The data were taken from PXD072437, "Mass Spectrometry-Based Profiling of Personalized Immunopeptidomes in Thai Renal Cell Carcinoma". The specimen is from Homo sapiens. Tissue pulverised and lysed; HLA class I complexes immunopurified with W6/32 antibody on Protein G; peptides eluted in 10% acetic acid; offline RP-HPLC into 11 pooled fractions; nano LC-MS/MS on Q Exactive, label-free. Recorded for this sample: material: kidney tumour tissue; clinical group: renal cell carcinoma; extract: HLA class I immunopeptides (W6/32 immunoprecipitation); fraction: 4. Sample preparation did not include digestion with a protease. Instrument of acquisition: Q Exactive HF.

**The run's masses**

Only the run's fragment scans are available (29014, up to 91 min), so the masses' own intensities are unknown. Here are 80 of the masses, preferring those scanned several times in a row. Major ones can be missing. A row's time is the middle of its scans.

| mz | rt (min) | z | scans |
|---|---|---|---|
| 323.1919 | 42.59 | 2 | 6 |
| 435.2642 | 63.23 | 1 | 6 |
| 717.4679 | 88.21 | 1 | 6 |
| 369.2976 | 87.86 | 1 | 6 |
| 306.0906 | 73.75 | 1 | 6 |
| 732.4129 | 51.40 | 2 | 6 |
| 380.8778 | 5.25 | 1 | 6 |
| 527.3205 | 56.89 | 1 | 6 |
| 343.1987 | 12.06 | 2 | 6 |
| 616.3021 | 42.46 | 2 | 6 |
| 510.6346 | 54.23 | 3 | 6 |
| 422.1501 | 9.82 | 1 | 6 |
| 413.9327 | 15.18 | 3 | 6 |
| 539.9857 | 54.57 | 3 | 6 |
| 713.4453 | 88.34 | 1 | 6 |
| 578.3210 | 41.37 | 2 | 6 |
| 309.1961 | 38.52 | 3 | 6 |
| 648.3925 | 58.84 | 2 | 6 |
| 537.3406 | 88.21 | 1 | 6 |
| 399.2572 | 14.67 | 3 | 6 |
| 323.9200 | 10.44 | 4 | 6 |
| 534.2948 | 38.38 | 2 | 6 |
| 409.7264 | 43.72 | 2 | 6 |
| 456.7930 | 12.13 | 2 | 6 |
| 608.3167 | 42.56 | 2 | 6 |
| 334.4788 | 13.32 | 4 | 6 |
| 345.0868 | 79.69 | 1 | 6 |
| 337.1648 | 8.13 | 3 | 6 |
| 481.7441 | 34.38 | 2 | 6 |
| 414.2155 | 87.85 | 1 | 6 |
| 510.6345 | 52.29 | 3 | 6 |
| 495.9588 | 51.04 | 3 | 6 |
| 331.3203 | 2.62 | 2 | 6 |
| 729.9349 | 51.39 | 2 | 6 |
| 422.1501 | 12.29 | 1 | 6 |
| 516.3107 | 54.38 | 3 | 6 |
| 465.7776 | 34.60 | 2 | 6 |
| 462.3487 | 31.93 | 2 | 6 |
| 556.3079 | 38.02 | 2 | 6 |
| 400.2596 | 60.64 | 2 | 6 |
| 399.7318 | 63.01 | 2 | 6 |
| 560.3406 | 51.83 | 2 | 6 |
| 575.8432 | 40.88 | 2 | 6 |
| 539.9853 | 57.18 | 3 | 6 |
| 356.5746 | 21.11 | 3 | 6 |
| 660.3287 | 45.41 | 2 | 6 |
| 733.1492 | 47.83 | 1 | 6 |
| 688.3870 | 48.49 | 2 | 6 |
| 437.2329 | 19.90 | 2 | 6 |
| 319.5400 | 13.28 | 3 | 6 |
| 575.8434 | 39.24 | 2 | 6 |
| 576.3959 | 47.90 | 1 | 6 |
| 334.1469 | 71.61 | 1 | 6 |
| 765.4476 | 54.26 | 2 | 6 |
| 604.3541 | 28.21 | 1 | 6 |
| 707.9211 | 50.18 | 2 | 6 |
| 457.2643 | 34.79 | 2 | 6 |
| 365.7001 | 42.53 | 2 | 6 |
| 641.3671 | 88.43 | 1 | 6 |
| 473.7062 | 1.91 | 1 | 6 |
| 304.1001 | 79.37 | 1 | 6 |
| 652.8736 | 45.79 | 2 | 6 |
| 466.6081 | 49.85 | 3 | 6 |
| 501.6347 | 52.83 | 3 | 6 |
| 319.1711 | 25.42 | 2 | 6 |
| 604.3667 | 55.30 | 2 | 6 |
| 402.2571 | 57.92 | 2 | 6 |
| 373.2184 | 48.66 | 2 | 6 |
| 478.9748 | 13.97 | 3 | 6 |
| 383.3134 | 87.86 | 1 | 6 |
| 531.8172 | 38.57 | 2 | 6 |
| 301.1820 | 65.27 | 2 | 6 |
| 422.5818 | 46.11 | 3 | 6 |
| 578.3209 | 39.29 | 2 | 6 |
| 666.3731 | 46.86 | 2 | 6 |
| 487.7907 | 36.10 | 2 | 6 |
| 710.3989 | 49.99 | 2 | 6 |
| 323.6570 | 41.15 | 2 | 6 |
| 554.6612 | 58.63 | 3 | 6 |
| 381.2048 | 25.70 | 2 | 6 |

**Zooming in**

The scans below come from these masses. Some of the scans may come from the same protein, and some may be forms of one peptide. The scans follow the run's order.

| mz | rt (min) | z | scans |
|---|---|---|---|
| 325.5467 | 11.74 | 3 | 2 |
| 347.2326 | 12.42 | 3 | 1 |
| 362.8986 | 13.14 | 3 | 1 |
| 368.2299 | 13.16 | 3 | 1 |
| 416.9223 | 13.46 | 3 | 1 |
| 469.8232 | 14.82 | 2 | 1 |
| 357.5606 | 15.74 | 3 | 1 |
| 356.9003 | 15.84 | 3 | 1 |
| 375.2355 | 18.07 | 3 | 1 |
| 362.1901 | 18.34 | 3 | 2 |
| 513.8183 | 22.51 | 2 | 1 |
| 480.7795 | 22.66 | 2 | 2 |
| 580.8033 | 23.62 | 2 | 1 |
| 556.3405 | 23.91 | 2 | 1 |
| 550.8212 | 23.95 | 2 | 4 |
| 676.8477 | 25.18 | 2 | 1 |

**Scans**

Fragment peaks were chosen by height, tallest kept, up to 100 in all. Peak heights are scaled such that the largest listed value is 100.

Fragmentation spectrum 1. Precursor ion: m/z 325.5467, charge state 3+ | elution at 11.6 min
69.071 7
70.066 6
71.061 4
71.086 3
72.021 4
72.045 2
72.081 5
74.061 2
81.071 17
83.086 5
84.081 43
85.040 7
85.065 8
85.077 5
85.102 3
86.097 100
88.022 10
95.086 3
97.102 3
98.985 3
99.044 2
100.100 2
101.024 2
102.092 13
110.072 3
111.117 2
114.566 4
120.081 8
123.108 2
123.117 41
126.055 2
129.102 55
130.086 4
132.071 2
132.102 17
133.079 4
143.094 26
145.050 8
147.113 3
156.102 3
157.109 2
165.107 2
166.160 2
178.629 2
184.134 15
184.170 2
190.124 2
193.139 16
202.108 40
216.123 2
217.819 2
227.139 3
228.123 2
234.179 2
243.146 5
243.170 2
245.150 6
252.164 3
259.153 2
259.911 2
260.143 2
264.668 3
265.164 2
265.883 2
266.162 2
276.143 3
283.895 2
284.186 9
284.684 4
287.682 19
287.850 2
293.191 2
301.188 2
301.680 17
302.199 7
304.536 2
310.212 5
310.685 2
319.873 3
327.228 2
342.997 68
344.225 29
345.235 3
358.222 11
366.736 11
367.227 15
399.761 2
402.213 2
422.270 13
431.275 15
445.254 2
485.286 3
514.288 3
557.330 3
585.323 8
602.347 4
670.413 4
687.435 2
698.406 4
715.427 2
Peptide: RRAFALKI (95%)
Source protein: Dedicator of cytokinesis protein 8 (DOCK8, Q8NF50)
What each peak is: 132.102 (y1), 157.109 (b2 2+), 266.162 (b4 2+), 602.347 (b5), 301.680 (b5 2+), 715.427 (b6), 358.222 (b6 2+), 422.270 (b7 2+), 243.170 (y2-NH3), 178.629 (y3-NH3 2+), 287.682 (y5-NH3 2+), 367.227 (b3-NH3), 514.288 (b4-NH3), 585.323 (b5-NH3), 698.406 (b6-NH3), 319.873 (prec-NH3 3+), 84.081 (immonium K-NH3), 86.097 (immonium L/I), 120.081 (immonium F)

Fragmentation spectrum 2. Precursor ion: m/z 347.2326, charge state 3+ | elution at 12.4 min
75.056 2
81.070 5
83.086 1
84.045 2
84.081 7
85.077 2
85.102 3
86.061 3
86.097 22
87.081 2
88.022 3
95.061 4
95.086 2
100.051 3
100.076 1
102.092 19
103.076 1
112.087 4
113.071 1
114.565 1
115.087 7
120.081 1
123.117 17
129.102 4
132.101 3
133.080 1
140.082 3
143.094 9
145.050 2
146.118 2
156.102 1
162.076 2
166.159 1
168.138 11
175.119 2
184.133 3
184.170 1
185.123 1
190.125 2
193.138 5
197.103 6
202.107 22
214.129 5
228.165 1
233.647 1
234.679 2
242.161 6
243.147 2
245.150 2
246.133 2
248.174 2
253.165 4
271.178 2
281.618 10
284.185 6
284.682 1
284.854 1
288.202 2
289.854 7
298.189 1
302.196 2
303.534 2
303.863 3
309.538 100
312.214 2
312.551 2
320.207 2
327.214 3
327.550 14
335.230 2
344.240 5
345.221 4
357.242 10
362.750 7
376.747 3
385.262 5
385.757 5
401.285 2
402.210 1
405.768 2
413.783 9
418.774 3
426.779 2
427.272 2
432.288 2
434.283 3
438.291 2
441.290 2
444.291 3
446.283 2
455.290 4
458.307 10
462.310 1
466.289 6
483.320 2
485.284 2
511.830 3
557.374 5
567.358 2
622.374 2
Peptide: GRLRVGLRL (99%)
Source protein: Protein scribble homolog (SCRIB, Q14160)
What each peak is: 132.101 (y1), 288.202 (y2), 401.285 (y3), 458.307 (y4), 557.374 (y5), 357.242 (y6 2+), 413.783 (y7 2+), 214.129 (b2), 327.214 (b3), 242.161 (b4 2+), 320.207 (b6 2+), 376.747 (b7 2+), 271.178 (y2-NH3), 197.103 (b2-NH3), 466.289 (b4-NH3), 233.647 (b4-NH3 2+), 622.374 (b6-NH3), 446.283 (b8-NH3 2+), 86.097 (immonium L/I), 112.087 (immonium R-NH3)

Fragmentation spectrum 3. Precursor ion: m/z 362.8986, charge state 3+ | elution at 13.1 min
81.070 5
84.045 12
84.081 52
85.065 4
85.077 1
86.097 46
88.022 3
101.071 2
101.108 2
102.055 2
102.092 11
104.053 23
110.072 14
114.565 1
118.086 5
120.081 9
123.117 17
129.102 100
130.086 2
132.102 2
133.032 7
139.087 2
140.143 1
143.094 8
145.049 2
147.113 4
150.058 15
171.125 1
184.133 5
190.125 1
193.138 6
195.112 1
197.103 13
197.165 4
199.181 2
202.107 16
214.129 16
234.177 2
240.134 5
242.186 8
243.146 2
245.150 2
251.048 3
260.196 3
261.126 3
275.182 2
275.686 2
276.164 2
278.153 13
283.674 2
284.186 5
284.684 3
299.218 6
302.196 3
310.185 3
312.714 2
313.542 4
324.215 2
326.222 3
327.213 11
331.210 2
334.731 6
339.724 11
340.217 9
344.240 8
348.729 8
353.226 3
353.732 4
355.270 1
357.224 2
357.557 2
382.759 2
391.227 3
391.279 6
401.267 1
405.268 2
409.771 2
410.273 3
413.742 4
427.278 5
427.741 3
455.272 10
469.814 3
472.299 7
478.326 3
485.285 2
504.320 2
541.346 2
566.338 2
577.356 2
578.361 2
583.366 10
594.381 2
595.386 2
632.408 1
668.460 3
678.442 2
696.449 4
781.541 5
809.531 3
Peptide: GRLQKLLKM (99%)
Source protein: Thioredoxin reductase 1, cytoplasmic (TXNRD1, Q16881)
What each peak is: 150.058 (y1), 278.153 (y2), 504.320 (y4), 214.129 (b2), 327.213 (b3), 455.272 (b4), 583.366 (b5), 696.449 (b6), 348.729 (b6 2+), 809.531 (b7), 405.268 (b7 2+), 261.126 (y2-NH3), 197.103 (b2-NH3), 310.185 (b3-NH3), 566.338 (b5-NH3), 283.674 (b5-NH3 2+), 678.442 (b6-H2O), 339.724 (b6-H2O 2+), 340.217 (b6-NH3 2+), 299.218 (a3), 427.278 (a4), 668.460 (a6), 781.541 (a7), 357.224 (prec-NH3 3+), 355.270 (internal KLL), 84.045 (immonium Q-NH3), 84.081 (immonium K-NH3), 86.097 (immonium L/I), 101.071 (immonium Q), 101.108 (immonium K), 104.053 (immonium M), 357.557 (prec-NH3 3+ isotope)

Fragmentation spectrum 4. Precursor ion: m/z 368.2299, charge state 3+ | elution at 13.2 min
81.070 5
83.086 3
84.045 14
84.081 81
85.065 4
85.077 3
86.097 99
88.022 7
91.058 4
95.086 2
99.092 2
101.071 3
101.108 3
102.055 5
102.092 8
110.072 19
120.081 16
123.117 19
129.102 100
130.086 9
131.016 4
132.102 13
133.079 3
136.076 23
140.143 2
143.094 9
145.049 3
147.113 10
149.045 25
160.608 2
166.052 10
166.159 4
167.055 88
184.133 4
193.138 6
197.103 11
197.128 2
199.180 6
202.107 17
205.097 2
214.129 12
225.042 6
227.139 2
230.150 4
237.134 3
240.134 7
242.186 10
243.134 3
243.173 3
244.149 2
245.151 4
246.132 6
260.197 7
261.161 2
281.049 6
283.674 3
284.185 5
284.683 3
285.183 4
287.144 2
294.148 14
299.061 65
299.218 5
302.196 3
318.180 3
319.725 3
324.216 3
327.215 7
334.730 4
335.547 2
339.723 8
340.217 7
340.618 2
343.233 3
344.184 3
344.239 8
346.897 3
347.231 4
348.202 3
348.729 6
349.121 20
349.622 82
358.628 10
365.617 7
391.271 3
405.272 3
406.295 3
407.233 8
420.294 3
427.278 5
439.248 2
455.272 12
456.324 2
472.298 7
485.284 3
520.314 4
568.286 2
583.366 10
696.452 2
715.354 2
Compared with scan 3, the neutral mass is about 15.99 Da heavier. Recurring here: scan 3's b2, b3, b4, b5, b6, b6 2+ and b7 2+. Shifted by that mass: that scan's y1 to 166.052, y2 to 294.148, y4 to 520.314.
Peptide: GRLQKLLKM[+15.9949] (95%)
Source protein: Thioredoxin reductase 1, cytoplasmic (TXNRD1, Q16881)
What each peak is: 166.052 (y1), 294.148 (y2), 407.233 (y3), 520.314 (y4), 214.129 (b2), 327.215 (b3), 455.272 (b4), 583.366 (b5), 696.452 (b6), 348.729 (b6 2+), 405.272 (b7 2+), 102.055 (y1-CH4SO), 230.150 (y2-CH4SO), 343.233 (y3-CH4SO), 197.103 (b2-NH3), 283.674 (b5-NH3 2+), 339.723 (b6-H2O 2+), 340.217 (b6-NH3 2+), 299.218 (a3), 427.278 (a4), 346.897 (prec-CH4SO 3+), 84.045 (immonium Q-NH3), 84.081 (immonium K-NH3), 86.097 (immonium L/I), 101.071 (immonium Q), 101.108 (immonium K), 347.231 (prec-CH4SO 3+ isotope)

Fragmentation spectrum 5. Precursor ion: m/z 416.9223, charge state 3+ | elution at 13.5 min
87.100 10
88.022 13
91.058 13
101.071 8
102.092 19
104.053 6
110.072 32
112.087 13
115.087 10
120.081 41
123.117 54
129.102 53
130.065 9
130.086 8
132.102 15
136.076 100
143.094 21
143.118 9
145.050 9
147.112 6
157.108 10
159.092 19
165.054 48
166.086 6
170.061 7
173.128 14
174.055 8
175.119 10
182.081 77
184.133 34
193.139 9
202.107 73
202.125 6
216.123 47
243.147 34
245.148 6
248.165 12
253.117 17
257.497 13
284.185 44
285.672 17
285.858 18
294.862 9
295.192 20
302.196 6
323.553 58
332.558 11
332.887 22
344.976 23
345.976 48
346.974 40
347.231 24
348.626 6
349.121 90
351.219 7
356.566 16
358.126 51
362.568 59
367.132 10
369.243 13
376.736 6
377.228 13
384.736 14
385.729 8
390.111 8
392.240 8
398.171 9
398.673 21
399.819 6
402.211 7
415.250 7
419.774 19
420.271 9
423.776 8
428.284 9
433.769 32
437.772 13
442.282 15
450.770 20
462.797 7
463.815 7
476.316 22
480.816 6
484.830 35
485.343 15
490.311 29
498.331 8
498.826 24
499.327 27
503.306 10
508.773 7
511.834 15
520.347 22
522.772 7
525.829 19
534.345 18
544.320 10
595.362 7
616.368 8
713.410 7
Peptide: RRSLRTILAY (90%)
Source protein: Dedicator of cytokinesis protein 8 (DOCK8, Q8NF50)
What each peak is: 182.081 (y1), 253.117 (y2), 157.108 (b2 2+), 442.282 (b7 2+), 498.826 (b8 2+), 534.345 (b9 2+), 376.736 (b6-H2O 2+), 377.228 (b6-NH3 2+), 433.769 (b7-NH3 2+), 490.311 (b8-NH3 2+), 525.829 (b9-NH3 2+), 112.087 (immonium R-NH3), 136.076 (immonium Y), 499.327 (b8 2+ isotope)

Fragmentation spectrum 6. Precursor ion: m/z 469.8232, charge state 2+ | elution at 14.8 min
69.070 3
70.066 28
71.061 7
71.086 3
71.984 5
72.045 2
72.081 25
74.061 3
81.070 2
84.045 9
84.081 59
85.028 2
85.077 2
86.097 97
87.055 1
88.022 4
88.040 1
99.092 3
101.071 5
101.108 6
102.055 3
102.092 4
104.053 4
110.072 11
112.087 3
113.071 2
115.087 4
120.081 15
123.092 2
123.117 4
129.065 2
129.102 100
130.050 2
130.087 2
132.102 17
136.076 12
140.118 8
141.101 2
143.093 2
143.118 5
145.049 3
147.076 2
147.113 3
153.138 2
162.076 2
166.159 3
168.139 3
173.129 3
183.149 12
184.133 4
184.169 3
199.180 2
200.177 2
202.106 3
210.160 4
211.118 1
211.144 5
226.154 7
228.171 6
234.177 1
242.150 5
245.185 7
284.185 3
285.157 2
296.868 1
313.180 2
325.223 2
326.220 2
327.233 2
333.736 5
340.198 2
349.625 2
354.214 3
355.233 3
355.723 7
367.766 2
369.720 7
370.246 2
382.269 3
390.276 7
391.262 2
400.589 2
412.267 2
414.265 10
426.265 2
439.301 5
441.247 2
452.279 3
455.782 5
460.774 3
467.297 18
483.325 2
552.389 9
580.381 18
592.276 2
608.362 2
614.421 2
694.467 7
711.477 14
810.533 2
Peptide: KVPKGALLL (95%)
Source protein: Mitochondrial inner membrane m-AAA protease component paraplegin (SPG7, Q9UQ90)
What each peak is: 132.102 (y1), 245.185 (y2), 614.421 (y6), 711.477 (y7), 810.533 (y8), 228.171 (b2), 325.223 (b3), 694.467 (b7), 210.160 (b2-H2O), 211.144 (b2-NH3), 101.108 (a1), 200.177 (a2), 242.150 (internal GAL), 354.214 (internal PKGA), 355.233 (internal GALL), 370.246 (internal KGAL), 467.297 (internal PKGAL), 580.381 (internal PKGALL), 70.066 (immonium P), 72.081 (immonium V), 84.081 (immonium K-NH3), 86.097 (immonium L/I)

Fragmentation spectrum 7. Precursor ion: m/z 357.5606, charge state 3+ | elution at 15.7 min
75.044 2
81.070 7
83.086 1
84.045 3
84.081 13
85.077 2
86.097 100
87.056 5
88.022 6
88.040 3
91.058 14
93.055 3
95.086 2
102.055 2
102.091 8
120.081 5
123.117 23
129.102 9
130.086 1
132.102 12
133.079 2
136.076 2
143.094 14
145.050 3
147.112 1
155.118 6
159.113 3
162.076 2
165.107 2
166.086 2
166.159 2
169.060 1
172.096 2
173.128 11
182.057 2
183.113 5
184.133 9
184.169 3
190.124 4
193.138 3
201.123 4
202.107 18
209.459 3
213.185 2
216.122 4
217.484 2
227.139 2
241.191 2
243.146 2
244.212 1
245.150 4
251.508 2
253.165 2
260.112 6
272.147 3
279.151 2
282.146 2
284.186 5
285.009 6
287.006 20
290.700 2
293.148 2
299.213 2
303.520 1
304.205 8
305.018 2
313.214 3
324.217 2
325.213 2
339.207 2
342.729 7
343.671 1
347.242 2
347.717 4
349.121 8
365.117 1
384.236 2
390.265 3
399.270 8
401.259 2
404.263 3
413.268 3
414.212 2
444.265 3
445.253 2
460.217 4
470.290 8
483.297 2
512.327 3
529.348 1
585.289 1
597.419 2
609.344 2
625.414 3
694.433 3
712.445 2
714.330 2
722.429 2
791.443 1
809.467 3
Peptide: IRNKLSLNL (98%)
Source protein: Adenosine receptor A3 (ADORA3, P0DMS8)
What each peak is: 132.102 (y1), 384.236 (b3), 512.327 (b4), 625.414 (b5), 313.214 (b5 2+), 712.445 (b6), 413.268 (b7 2+), 470.290 (b8 2+), 253.165 (b2-NH3), 304.205 (b5-H2O 2+), 694.433 (b6-H2O), 347.717 (b6-H2O 2+), 404.263 (b7-H2O 2+), 597.419 (a5), 84.081 (immonium K-NH3), 86.097 (immonium L/I), 87.056 (immonium N)

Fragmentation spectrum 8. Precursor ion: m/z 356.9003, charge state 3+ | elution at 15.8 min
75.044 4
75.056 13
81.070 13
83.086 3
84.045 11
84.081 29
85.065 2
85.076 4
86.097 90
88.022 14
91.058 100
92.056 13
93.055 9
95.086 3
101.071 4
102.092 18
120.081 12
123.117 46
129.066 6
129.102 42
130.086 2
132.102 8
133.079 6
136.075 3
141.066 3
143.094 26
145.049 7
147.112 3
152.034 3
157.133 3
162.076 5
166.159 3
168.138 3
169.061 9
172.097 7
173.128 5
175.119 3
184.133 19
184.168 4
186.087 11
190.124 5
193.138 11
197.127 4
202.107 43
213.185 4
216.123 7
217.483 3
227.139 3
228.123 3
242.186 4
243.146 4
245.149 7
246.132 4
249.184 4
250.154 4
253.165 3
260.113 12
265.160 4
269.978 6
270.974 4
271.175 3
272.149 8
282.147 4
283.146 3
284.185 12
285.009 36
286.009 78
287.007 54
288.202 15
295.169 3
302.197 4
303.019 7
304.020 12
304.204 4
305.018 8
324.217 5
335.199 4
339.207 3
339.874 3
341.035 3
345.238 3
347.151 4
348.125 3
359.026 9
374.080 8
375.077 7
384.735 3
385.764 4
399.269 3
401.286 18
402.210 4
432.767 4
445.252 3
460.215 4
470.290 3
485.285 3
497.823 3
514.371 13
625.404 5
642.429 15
Peptide: GQIKQIIRI (95%)
Source protein: Neurofibromin (NF1, P21359)
What each peak is: 132.102 (y1), 288.202 (y2), 401.286 (y3), 514.371 (y4), 642.429 (y5), 385.764 (y6 2+), 186.087 (b2), 625.404 (y5-NH3), 497.823 (y8-NH3 2+), 169.061 (b2-NH3), 282.147 (b3-NH3), 271.175 (a3), 84.045 (immonium Q-NH3), 84.081 (immonium K-NH3), 86.097 (immonium L/I), 101.071 (immonium Q)

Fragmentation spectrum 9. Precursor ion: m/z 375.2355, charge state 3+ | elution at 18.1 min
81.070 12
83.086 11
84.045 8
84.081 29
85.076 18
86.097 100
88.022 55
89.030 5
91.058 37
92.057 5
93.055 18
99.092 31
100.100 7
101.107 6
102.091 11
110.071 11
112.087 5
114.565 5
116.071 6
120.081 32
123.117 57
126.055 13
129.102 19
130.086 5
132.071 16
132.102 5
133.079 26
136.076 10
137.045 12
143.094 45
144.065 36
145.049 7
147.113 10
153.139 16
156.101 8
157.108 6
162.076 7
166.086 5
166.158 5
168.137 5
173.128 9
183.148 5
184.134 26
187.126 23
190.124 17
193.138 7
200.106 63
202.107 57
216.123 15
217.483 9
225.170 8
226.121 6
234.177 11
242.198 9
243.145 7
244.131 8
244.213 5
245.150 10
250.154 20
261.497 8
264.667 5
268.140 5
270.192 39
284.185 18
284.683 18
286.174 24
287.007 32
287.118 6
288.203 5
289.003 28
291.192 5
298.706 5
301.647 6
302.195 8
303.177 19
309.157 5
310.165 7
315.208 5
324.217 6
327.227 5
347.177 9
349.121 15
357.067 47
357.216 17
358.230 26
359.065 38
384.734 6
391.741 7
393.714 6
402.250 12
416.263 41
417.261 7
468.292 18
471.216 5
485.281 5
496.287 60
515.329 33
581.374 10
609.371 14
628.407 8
Peptide: RIPELVQRI (95%); RIPELRQVI (5%)
Source protein: F-box DNA helicase 1 (FBH1, Q8NFZ0)
What each peak is, taking the likeliest candidate: 132.102 (y1), 288.203 (y2), 416.263 (y3), 515.329 (y4), 628.407 (y5), 270.192 (b2), 496.287 (b4), 609.371 (b5), 242.198 (a2), 468.292 (a4), 581.374 (a5), 84.045 (immonium E-H2O), 86.097 (immonium L/I), 112.087 (immonium R-NH3)

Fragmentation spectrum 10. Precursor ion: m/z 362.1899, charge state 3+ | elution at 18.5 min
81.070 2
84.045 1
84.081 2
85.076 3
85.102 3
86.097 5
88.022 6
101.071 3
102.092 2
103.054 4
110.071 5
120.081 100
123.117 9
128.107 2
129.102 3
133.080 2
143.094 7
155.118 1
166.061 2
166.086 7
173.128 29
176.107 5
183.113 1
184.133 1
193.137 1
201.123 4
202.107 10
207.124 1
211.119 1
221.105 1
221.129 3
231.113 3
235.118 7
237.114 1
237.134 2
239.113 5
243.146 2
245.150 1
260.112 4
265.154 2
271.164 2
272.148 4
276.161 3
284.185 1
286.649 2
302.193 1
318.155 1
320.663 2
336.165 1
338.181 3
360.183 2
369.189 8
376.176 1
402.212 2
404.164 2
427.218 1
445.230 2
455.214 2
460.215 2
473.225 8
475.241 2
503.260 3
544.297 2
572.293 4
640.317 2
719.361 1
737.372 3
Peptide: FTVPHTHVF (99%)
Source protein: F-box DNA helicase 1 (FBH1, Q8NFZ0)
What each peak is: 166.086 (y1), 265.154 (y2), 402.212 (y3), 503.260 (y4), 640.317 (y5), 320.663 (y5 2+), 737.372 (y6), 369.189 (y6 2+), 719.361 (y6-H2O), 360.183 (y6-H2O 2+), 231.113 (b2-H2O), 221.129 (a2), 173.128 (internal TV-CO), 183.113 (internal TV-H2O), 201.123 (internal TV), 207.124 (internal PH-CO), 211.119 (internal HT-CO), 221.105 (internal HT-H2O), 235.118 (internal PH), 237.134 (internal HV), 239.113 (internal HT), 318.155 (internal PHT-H2O), 336.165 (internal PHT), 338.181 (internal THV), 473.225 (internal PHTH), 475.241 (internal HTHV), 572.293 (internal PHTHV), 110.071 (immonium H), 120.081 (immonium F)

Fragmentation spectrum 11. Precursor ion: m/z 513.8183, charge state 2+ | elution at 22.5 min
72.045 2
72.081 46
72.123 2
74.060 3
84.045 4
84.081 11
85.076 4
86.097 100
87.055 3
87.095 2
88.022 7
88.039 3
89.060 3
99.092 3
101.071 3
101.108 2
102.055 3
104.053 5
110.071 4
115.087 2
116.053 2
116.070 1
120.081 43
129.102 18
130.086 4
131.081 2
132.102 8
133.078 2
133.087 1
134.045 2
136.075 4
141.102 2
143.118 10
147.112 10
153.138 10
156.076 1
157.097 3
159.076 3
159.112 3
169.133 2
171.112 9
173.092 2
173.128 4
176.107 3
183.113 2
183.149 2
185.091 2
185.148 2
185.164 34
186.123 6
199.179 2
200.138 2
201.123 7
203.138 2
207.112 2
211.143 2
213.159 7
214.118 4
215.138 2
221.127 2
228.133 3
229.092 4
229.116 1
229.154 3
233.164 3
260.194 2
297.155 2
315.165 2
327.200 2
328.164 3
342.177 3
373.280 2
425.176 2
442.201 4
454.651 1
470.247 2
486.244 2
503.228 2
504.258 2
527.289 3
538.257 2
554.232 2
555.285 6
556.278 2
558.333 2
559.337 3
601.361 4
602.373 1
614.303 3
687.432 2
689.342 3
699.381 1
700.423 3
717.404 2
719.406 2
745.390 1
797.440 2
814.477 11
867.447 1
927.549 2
Peptide: VINVNNILK (99%)
Source protein: Nuclear pore complex protein Nup133 (NUP133, Q8WUM0)
What each peak is: 147.112 (y1), 260.194 (y2), 373.280 (y3), 601.361 (y5), 700.423 (y6), 814.477 (y7), 927.549 (y8), 213.159 (b2), 327.200 (b3), 129.102 (y1-H2O), 130.086 (y1-NH3), 797.440 (y7-NH3), 185.164 (a2), 186.123 (internal NV-CO), 200.138 (internal IN-CO), 214.118 (internal NV), 228.133 (internal IN), 229.092 (internal NN), 342.177 (internal NNI), 442.201 (internal NVNN), 72.081 (immonium V), 84.081 (immonium K-NH3), 86.097 (immonium L/I), 87.055 (immonium N), 101.108 (immonium K)

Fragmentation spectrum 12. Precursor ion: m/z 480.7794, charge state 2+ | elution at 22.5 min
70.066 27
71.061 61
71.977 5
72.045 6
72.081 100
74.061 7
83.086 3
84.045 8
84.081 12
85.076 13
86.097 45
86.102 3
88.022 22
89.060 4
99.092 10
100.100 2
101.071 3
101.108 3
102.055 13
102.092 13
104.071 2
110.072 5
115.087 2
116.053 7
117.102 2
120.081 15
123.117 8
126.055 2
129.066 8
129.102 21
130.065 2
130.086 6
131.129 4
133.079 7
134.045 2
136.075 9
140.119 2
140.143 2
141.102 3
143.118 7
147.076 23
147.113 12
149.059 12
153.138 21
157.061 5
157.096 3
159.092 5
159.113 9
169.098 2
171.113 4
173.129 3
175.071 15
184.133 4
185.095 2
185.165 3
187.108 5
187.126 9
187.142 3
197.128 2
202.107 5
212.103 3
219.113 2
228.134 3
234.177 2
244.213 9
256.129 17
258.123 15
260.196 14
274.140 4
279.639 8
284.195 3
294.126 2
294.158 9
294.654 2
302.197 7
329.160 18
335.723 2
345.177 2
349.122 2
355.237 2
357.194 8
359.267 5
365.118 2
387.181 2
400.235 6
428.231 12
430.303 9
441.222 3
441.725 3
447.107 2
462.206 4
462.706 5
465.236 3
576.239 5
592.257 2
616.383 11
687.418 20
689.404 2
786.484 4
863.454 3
Peptide: SSVAVALWK (95%)
Source protein: ATP-binding cassette sub-family C member 6 (ABCC6, O95255)
What each peak is: 147.113 (y1), 616.383 (y5), 687.418 (y6), 786.484 (y7), 175.071 (b2), 274.140 (b3), 345.177 (b4), 129.102 (y1-H2O), 130.086 (y1-NH3), 157.061 (b2-H2O), 256.129 (b3-H2O), 147.076 (a2), 284.195 (internal VAL), 72.081 (immonium V), 84.081 (immonium K-NH3), 86.097 (immonium L/I), 101.108 (immonium K), 159.092 (immonium W)

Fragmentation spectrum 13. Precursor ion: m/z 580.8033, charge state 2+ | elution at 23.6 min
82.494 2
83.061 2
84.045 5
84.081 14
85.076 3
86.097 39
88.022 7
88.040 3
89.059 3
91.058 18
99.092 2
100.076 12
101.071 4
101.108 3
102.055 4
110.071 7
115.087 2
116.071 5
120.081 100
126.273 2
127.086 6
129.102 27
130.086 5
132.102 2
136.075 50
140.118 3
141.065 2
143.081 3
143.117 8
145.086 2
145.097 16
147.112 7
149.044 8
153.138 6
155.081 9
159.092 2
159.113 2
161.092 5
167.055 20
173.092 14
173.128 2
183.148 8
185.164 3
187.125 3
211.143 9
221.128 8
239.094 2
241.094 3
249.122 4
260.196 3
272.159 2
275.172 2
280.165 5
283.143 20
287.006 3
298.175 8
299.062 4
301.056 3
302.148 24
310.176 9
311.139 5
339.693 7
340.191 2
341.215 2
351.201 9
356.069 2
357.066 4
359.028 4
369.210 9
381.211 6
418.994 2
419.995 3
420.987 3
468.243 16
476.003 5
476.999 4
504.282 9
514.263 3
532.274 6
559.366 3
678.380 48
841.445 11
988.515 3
Peptide: ATFYPLSAYK (99%)
Source protein: Serine/threonine-protein kinase Kist (UHMK1, Q8TAS1)
What each peak is: 147.112 (y1), 310.176 (y2), 381.211 (y3), 468.243 (y4), 678.380 (y6), 339.693 (y6 2+), 841.445 (y7), 988.515 (y8), 173.092 (b2), 129.102 (y1-H2O), 130.086 (y1-NH3), 155.081 (b2-H2O), 302.148 (b3-H2O), 145.097 (a2), 183.148 (internal PL-CO), 211.143 (internal PL), 221.128 (internal TF-CO), 249.122 (internal TF), 272.159 (internal LSA), 280.165 (internal PLS-H2O), 283.143 (internal FY-CO), 298.175 (internal PLS), 311.139 (internal FY), 369.210 (internal PLSA), 532.274 (internal PLSAY), 84.081 (immonium K-NH3), 86.097 (immonium L/I), 101.108 (immonium K), 120.081 (immonium F), 136.075 (immonium Y)

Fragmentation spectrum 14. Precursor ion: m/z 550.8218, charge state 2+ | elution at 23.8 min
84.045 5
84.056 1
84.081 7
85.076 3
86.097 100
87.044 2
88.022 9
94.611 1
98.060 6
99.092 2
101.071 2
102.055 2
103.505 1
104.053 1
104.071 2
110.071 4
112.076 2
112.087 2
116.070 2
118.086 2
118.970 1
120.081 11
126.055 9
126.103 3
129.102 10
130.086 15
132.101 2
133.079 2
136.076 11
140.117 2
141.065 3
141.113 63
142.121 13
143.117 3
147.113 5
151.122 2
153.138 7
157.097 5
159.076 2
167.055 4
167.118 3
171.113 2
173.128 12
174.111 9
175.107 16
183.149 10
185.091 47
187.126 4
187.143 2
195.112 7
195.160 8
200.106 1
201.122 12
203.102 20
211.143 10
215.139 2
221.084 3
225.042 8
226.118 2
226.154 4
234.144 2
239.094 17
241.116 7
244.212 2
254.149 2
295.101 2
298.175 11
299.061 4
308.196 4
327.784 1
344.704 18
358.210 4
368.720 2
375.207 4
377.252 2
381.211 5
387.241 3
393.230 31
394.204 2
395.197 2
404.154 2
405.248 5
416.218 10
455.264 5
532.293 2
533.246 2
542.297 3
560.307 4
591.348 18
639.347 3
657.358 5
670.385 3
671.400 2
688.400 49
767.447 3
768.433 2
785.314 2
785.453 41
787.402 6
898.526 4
Peptide: TTLPPPLFSK (99%)
Source protein: GPI ethanolamine phosphate transferase 2, catalytic subunit (PIGG, Q5H8A4)
What each peak is: 147.113 (y1), 234.144 (y2), 381.211 (y3), 591.348 (y5), 688.400 (y6), 344.704 (y6 2+), 785.453 (y7), 393.230 (y7 2+), 203.102 (b2), 129.102 (y1-H2O), 130.086 (y1-NH3), 670.385 (y6-H2O), 767.447 (y7-H2O), 768.433 (y7-NH3), 185.091 (b2-H2O), 298.175 (b3-H2O), 175.107 (a2), 167.118 (internal PP-CO), 183.149 (internal LP-CO), 187.143 (internal TL-CO), 195.112 (internal PP), 211.143 (internal LP), 215.139 (internal TL), 308.196 (internal LPP), 358.210 (internal PLF), 405.248 (internal LPPP), 455.264 (internal PPLF), 542.297 (internal PPLFS), 639.347 (internal PPPLFS), 84.081 (immonium K-NH3), 86.097 (immonium L/I), 120.081 (immonium F)

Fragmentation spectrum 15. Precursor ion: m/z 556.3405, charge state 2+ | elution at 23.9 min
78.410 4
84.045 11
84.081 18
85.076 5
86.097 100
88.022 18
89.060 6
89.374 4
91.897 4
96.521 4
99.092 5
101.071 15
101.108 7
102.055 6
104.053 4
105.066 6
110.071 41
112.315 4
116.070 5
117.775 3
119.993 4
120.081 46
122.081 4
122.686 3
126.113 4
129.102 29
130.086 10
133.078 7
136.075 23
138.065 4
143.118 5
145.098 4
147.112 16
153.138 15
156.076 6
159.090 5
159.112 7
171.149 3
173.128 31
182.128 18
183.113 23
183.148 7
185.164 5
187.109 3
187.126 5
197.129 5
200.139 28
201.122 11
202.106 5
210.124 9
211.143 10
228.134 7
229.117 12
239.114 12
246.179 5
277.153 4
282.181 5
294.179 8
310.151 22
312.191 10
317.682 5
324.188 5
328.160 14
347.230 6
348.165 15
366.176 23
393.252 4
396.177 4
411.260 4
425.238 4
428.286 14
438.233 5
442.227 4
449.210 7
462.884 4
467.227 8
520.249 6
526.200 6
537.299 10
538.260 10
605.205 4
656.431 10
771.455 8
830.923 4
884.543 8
Peptide: QVLDVPLTVK (99%)
Source protein: tRNA-dihydrouridine(47) synthase [NAD(P)(+)]-like (DUS3L, Q96G46)
What each peak is: 147.112 (y1), 246.179 (y2), 347.230 (y3), 656.431 (y6), 771.455 (y7), 884.543 (y8), 228.134 (b2), 129.102 (y1-H2O), 130.086 (y1-NH3), 210.124 (b2-H2O), 324.188 (b3-NH3), 438.233 (b4-H2O), 537.299 (b5-H2O), 101.071 (a1), 200.139 (a2), 294.179 (internal PLT-H2O), 312.191 (internal PLT), 411.260 (internal VPLT), 425.238 (internal LDVP), 84.045 (immonium Q-NH3), 84.081 (immonium K-NH3), 86.097 (immonium L/I), 101.108 (immonium K)

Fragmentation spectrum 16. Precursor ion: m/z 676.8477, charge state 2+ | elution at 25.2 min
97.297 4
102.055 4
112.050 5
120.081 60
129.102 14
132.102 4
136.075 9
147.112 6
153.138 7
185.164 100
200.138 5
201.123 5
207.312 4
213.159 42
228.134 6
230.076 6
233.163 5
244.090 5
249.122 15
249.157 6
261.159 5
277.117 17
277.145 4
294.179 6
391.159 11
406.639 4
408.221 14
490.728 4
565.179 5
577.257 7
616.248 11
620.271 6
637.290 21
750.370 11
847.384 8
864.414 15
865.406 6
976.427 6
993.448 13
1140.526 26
Peptide: VIFENINDNFK (99%)
Source protein: Armadillo repeat-containing X-linked protein 3 (ARMCX3, Q9UH62)
What each peak is: 147.112 (y1), 294.179 (y2), 408.221 (y3), 637.290 (y5), 750.370 (y6), 864.414 (y7), 993.448 (y8), 1140.526 (y9), 213.159 (b2), 129.102 (y1-H2O), 620.271 (y5-NH3), 847.384 (y7-NH3), 976.427 (y8-NH3), 185.164 (a2), 200.138 (internal NI-CO), 228.134 (internal NI), 230.076 (internal ND), 233.163 (internal IF-CO), 244.090 (internal EN), 249.122 (internal FE-CO), 261.159 (internal IF), 277.117 (internal FE), 391.159 (internal FEN), 102.055 (immonium E), 120.081 (immonium F)

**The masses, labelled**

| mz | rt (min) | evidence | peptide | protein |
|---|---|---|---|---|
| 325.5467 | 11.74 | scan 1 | RRAFALKI | DOCK8 |
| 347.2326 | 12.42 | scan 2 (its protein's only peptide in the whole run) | GRLRVGLRL | SCRIB (rests on one peptide) |
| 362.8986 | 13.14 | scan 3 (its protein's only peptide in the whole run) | GRLQKLLKM | TXNRD1 (rests on one peptide) |
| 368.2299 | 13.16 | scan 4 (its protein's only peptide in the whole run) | GRLQKLLKM[+15.9949] | TXNRD1 (rests on one peptide) |
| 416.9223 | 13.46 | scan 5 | RRSLRTILAY | DOCK8 |
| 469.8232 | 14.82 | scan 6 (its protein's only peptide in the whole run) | KVPKGALLL | SPG7 (rests on one peptide) |
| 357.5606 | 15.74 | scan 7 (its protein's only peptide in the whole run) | IRNKLSLNL | ADORA3 (rests on one peptide) |
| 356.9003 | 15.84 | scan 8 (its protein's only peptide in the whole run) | GQIKQIIRI | NF1 (rests on one peptide) |
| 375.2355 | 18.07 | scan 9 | RIPELVQRI | FBH1 |
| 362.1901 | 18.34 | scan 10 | FTVPHTHVF | FBH1 |
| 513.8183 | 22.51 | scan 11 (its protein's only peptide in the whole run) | VINVNNILK | NUP133 (rests on one peptide) |
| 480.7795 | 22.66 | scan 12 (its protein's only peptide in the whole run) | SSVAVALWK | ABCC6 (rests on one peptide) |
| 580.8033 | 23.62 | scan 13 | ATFYPLSAYK | UHMK1 |
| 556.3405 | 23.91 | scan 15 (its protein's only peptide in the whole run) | QVLDVPLTVK | DUS3L (rests on one peptide) |
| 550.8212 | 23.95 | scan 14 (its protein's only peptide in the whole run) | TTLPPPLFSK | PIGG (rests on one peptide) |
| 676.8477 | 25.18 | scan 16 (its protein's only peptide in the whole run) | VIFENINDNFK | ARMCX3 (rests on one peptide) |

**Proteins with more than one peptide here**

- Scans 1 and 5: 2 peptides of Dedicator of cytokinesis protein 8 (DOCK8, Q8NF50). These scans cover residues 9-16 and 1571-1580 of its 2099 residues.
- Scans 9 and 10: 2 peptides of F-box DNA helicase 1 (FBH1, Q8NFZ0). These scans cover residues 688-696 and 846-854 of its 1043 residues.